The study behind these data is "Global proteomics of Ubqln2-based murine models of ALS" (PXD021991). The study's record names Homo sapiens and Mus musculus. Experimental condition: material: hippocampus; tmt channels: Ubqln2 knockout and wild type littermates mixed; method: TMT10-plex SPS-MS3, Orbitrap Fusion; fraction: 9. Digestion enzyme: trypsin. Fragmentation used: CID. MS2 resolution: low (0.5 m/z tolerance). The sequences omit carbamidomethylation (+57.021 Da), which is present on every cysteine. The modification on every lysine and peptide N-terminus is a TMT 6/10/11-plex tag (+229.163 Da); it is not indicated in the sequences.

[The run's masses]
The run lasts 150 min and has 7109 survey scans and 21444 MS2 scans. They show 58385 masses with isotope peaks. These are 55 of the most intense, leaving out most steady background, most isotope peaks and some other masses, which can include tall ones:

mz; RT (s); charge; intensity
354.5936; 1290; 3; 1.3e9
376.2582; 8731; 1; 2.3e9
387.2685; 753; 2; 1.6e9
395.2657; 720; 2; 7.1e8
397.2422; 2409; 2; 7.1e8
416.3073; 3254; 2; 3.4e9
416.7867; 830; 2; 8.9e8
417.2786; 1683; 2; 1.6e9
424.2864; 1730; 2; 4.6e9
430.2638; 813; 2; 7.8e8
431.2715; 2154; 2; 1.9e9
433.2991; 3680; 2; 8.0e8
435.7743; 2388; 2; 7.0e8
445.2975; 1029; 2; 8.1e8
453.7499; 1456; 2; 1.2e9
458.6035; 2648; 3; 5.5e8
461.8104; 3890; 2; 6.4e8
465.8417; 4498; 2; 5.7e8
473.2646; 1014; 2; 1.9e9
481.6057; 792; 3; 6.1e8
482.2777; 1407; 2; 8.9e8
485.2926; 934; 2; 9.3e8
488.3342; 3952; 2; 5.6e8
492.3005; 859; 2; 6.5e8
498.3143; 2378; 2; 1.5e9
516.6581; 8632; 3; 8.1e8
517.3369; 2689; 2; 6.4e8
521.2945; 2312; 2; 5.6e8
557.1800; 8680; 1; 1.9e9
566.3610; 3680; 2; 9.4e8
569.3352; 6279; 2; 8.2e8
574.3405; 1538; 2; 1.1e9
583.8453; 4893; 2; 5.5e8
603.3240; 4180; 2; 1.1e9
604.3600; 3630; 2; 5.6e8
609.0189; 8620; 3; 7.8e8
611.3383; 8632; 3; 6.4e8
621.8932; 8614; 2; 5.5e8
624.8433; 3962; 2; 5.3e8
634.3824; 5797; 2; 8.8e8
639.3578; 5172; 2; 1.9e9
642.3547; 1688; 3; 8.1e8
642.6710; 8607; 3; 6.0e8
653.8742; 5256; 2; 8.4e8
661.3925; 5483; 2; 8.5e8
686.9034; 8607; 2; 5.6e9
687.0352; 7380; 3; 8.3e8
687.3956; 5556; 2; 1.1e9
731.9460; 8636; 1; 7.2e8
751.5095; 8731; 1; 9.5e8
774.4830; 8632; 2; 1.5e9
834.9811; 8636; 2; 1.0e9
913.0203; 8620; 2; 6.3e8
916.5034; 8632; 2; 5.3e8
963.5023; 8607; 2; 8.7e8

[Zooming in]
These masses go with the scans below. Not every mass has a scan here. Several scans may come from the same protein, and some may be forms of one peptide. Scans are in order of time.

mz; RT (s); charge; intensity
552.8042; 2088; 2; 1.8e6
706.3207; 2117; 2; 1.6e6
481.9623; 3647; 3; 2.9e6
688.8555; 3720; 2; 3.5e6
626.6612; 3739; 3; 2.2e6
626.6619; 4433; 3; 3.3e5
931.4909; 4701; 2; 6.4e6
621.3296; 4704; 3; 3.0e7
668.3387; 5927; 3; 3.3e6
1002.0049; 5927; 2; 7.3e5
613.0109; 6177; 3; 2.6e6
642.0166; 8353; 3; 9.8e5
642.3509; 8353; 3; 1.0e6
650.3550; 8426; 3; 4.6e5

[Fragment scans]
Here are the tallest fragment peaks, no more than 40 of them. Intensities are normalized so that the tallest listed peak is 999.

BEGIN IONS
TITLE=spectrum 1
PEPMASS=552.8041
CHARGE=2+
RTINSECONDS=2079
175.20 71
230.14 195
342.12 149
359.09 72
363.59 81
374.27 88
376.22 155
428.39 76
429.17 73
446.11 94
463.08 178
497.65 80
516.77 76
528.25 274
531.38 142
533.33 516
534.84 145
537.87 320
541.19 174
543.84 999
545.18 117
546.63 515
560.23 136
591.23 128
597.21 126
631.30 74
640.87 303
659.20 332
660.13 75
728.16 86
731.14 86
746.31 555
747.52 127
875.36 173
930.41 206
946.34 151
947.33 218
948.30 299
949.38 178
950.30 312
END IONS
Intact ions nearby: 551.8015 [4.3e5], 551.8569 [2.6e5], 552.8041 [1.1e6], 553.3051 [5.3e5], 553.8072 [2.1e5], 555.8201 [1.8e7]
Ions assigned: 175.20 is y1 | 359.09 is y3 | 446.11 is y4 | 545.18 is y5 | 731.14 is y6 | 374.27 is b2 | 560.23 is b3 | 659.20 is b4 | 746.31 is b5 | 930.41 is b7 | 342.12 is y3-NH3 | 428.39 is y4-H2O | 528.25 is y5-NH3 | 631.30 is a4 | 543.84 is precursor-H2O++ | 660.13 is b4 M+1
Peptide call: GSWVSPSR (secure, 98%)

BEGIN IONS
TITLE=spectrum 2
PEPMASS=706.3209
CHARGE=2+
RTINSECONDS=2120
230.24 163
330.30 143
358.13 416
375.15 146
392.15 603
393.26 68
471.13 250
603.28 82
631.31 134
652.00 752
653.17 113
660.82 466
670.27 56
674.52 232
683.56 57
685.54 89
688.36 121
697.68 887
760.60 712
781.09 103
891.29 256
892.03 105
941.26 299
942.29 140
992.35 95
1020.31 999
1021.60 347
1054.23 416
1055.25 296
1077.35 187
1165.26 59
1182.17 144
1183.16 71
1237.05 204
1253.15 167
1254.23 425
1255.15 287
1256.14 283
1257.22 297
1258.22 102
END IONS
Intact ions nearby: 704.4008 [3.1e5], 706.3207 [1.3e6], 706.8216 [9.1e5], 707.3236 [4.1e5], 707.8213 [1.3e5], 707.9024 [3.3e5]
Ions assigned: 392.15 is y3 | 652.00 is y5 | 781.09 is y6 | 941.26 is y7 | 1054.23 is y8 | 358.13 is b1 | 471.13 is b2 | 631.31 is b3 | 891.29 is b5 | 1020.31 is b6 | 1077.35 is b7 | 375.15 is y3-NH3 | 330.30 is a1 | 603.28 is a3 | 992.35 is a6 | 697.68 is precursor-H2O++ | 393.26 is y3 M+1 | 653.17 is y5 M+1 | 942.29 is y7 M+1 | 1055.25 is y8 M+1
Peptide call: QLCEMEGCR (secure, 99%)

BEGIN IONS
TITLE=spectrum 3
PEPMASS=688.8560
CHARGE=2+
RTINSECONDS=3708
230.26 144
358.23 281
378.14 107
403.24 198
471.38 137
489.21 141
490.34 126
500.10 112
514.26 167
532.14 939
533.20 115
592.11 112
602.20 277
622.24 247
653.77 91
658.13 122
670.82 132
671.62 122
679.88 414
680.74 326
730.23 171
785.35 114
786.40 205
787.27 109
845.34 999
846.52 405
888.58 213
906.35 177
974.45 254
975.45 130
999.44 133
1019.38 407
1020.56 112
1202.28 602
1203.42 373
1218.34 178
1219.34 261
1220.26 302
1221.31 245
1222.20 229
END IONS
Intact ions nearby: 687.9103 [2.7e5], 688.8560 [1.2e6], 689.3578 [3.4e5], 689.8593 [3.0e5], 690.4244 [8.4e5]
Ions assigned: 403.24 is y3 | 532.14 is y4 | 906.35 is y7 | 1019.38 is y8 | 358.23 is b1 | 471.38 is b2 | 602.20 is b3 | 730.23 is b4 | 845.34 is b5 | 974.45 is b6 | 1202.28 is b8 | 514.26 is y4-H2O | 679.88 is precursor-H2O++ | 533.20 is y4 M+1 | 846.52 is b5 M+1 | 975.45 is b6 M+1 | 1020.56 is y8 M+1 | 1203.42 is b8 M+1
Peptide call: QLMQDELDR (secure, 99%)

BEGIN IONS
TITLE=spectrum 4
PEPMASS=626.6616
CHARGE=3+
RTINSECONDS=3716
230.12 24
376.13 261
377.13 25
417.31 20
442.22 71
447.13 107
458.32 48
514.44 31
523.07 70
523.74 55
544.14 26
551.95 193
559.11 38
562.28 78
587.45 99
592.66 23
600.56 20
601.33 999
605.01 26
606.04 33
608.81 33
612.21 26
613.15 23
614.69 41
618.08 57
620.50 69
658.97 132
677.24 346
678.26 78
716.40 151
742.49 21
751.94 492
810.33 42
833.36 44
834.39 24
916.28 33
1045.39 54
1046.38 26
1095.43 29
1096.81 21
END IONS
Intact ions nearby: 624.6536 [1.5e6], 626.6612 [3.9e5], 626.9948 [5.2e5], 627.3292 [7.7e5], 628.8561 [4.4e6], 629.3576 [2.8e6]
Ions assigned: 376.13 is y1 | 447.13 is y2 | 562.28 is y3 | 677.24 is y4 | 833.36 is y6 | 612.21 is y9++ | 559.11 is b4 | 916.28 is b7 | 1045.39 is b8 | 523.07 is b8++ | 551.95 is b9++ | 601.33 is b10++ | 658.97 is b11++ | 716.40 is b12++ | 751.94 is b13++ | 544.14 is y3-H2O | 377.13 is y1 M+1 | 678.26 is y4 M+1 | 834.39 is y6 M+1 | 1046.38 is b8 M+1
Peptide call: QGGSPM[Oxidation]IEGVDDAK (secure, 99%)

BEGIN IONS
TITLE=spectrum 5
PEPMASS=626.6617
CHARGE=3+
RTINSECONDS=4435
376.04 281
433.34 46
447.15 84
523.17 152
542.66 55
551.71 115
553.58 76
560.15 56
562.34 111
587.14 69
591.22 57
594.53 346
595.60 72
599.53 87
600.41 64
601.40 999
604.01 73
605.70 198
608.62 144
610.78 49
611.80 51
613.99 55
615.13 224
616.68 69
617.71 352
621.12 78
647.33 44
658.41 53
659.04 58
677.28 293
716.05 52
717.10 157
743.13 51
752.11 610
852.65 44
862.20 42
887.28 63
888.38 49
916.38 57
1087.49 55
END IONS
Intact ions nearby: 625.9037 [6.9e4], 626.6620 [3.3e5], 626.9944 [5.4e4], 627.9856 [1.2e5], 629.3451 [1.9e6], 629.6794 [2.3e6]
The same precursor as scan 4, but 12 min later. Shared peaks include scan 4's b9++, b10++, b13++, y1, y2, y3, y4 and y9++.
Ions assigned: 376.04 is y1 | 447.15 is y2 | 562.34 is y3 | 677.28 is y4 | 611.80 is y9++ | 916.38 is b7 | 523.17 is b8++ | 551.71 is b9++ | 601.40 is b10++ | 752.11 is b13++ | 542.66 is b9-H2O++
Peptide call: QGGSPM[Oxidation]IEGVDDAK (probable, 90%)

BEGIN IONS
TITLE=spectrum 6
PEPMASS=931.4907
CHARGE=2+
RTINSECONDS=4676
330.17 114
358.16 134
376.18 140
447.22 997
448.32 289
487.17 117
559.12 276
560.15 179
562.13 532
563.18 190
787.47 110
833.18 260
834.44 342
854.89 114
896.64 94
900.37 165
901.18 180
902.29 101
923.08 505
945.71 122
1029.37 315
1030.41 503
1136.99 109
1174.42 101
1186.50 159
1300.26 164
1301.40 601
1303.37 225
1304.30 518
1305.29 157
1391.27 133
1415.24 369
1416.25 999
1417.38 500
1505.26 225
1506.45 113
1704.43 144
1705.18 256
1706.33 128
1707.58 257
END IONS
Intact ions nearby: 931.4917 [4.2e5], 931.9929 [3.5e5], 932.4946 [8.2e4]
Compared with scan 4, the neutral mass is about 16.00 Da lighter. Shared peaks include scan 4's b4, y1, y2, y3 and y6. Shifted by that mass: scan 4's b7 to 900.37, b8 to 1029.37.
Ions assigned: 376.18 is y1 | 447.22 is y2 | 562.13 is y3 | 833.18 is y6 | 1303.37 is y10 | 559.12 is b4 | 787.47 is b6 | 900.37 is b7 | 1029.37 is b8 | 1300.26 is b11 | 1415.24 is b12 | 330.17 is a1 | 358.16 is b1 or y1-H2O | 448.32 is y2 M+1 | 563.18 is y3 M+1
Peptide call: QGGSPMIEGVDDAK (secure, 99%)

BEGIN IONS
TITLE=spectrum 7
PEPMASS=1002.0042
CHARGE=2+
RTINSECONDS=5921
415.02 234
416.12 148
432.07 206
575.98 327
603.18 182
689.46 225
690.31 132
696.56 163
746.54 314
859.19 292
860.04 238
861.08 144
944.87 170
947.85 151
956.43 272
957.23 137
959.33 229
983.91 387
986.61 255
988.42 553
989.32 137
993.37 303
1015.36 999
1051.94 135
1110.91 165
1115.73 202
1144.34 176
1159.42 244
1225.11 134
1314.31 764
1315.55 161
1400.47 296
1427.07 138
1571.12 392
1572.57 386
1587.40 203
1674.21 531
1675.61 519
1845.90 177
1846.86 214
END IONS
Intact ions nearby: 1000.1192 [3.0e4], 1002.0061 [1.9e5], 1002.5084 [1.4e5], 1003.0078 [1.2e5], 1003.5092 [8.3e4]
Ions assigned: 432.07 is y3 | 603.18 is y5 | 1015.36 is y9 | 1144.34 is y10 | 1314.31 is y12 | 1587.40 is y14 | 575.98 is b3 | 689.46 is b4 | 746.54 is b5 | 859.19 is b6 | 988.42 is b7 | 1159.42 is b9 | 1400.47 is b11 | 415.02 is y3-NH3 | 690.31 is b4 M+1 | 989.32 is b7 M+1
Peptide call: VSCLGLEGNLQGNPCR (secure, 99%)

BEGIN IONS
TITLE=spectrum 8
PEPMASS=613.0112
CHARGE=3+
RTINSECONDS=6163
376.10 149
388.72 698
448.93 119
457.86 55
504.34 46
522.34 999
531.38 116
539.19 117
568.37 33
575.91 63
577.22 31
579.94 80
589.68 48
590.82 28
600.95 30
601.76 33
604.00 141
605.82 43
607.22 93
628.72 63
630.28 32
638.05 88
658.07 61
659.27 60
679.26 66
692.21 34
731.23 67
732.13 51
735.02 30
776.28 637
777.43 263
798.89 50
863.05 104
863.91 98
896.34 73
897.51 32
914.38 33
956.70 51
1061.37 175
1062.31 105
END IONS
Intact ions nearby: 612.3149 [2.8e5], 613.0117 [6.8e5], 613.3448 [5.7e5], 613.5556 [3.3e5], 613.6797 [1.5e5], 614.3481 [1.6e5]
Ions assigned: 679.26 is y7 | 776.28 is y8 | 388.72 is y8++ | 589.68 is y12++ | 914.38 is b8 | 457.86 is b8++ | 1061.37 is b9 | 531.38 is b9++ | 579.94 is b10++ | 448.93 is b8-H2O++ | 522.34 is b9-H2O++ | 607.22 is precursor-H2O+++ | 777.43 is y8 M+1 | 1062.31 is b9 M+1
Peptide call: ALSSAPASFPPPPAAAR (probable, 90%)

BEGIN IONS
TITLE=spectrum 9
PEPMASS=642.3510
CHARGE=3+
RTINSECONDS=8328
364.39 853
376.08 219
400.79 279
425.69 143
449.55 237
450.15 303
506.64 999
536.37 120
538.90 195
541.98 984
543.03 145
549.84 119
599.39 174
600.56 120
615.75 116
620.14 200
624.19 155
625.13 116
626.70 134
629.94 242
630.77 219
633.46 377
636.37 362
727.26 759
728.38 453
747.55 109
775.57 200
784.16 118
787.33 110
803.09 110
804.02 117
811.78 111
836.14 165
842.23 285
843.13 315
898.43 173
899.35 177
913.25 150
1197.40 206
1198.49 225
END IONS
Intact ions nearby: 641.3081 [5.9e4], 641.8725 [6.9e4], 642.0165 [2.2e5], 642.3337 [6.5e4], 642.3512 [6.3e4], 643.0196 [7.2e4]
Ions assigned: 629.94 is y5 | 727.26 is y6 | 364.39 is y6++ | 842.23 is y7 | 913.25 is y8 | 898.43 is b7 | 506.64 is b8++ | 541.98 is b9++ | 1197.40 is b10 | 599.39 is b10++ | 728.38 is y6 M+1
Peptide call: SLGLNLALADPPENDR selected as M+1 (secure, 99%)

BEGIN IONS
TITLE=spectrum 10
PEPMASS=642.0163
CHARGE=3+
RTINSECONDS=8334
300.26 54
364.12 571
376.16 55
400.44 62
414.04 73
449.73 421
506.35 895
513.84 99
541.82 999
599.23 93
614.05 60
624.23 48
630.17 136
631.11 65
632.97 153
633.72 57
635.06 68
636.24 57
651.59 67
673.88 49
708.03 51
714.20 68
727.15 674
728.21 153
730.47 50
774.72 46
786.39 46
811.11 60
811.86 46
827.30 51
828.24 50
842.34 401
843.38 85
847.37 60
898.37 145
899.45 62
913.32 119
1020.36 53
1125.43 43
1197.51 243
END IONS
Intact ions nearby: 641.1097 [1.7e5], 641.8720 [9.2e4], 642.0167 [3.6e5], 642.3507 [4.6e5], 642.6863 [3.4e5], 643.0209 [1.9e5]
Ions assigned: 630.17 is y5 | 727.15 is y6 | 364.12 is y6++ | 842.34 is y7 | 913.32 is y8 | 513.84 is y9++ | 714.20 is b5 | 827.30 is b6 | 898.37 is b7 | 449.73 is b7++ | 506.35 is b8++ | 541.82 is b9++ | 1197.51 is b10 | 599.23 is b10++ | 631.11 is y5 M+1 | 728.21 is y6 M+1 | 843.38 is y7 M+1 | 899.45 is b7 M+1
Peptide call: SLGLNLALADPPENDR (probable, 90%)

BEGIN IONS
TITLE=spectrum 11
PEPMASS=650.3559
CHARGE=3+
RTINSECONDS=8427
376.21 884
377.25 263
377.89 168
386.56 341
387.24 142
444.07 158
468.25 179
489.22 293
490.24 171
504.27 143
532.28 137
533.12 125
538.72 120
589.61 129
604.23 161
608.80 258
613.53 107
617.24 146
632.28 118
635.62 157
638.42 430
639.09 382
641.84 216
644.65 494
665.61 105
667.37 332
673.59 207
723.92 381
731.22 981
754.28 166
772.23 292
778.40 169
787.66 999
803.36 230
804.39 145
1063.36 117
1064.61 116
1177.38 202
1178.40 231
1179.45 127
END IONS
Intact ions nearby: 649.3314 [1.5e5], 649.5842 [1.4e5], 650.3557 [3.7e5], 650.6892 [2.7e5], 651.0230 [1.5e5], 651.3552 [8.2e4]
Ions assigned: 376.21 is y1 | 489.22 is y2 | 604.23 is y3 | 772.23 is y5 | 386.56 is y5++ | 665.61 is y10++ | 803.36 is b5 | 1063.36 is b7 | 532.28 is b7++ | 1177.38 is b8 | 731.22 is b11++ | 787.66 is b12++ | 754.28 is y5-H2O | 778.40 is b12-H2O++ | 444.07 is y6++ or a2 | 377.25 is y1 M+1 | 804.39 is b5 M+1
Peptide call: LEM[Oxidation]IAMENPADLK (probable, 85%); alternatively LEMIAM[Oxidation]ENPADLK (outside chance, 15%)
Positional isomers that this scan does not fully resolve.

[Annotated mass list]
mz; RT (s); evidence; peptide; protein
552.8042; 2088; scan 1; GSWVSPSR; Tmem121b
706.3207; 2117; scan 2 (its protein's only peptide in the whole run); QLCEMEGCR; Cdr2l (rests on one peptide)
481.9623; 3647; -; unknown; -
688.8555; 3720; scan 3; QLMQDELDR; Myo5a
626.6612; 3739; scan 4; QGGSPM[Oxidation]IEGVDDAK; Myo5a
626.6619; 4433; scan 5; QGGSPM[Oxidation]IEGVDDAK; Myo5a
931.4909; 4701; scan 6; QGGSPMIEGVDDAK; Myo5a
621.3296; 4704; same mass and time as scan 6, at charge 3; QGGSPMIEGVDDAK; Myo5a
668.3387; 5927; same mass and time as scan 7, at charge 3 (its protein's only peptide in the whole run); VSCLGLEGNLQGNPCR; Arhgef25 (rests on one peptide)
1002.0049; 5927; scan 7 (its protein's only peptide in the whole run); VSCLGLEGNLQGNPCR; Arhgef25 (rests on one peptide)
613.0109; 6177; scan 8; ALSSAPASFPPPPAAAR; Tmem121b
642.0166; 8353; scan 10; SLGLNLALADPPENDR; Vps35l
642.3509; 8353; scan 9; SLGLNLALADPPENDR selected as M+1; Vps35l
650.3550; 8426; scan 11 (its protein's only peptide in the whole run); LEM[Oxidation]IAMENPADLK (site uncertain); Ube3a (rests on one peptide)

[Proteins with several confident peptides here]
- Scans 1 and 8: 2 peptides of Transmembrane protein 121B (Tmem121b, Q99MX7). These scans cover residues 10-26 and 517-524 of its 572 residues.
- Scans 3, 4, 5 and 6: 2 peptides of Unconventional myosin-Va (Myo5a, Q99104). These scans cover residues 290-303 and 1170-1178 of its 1853 residues.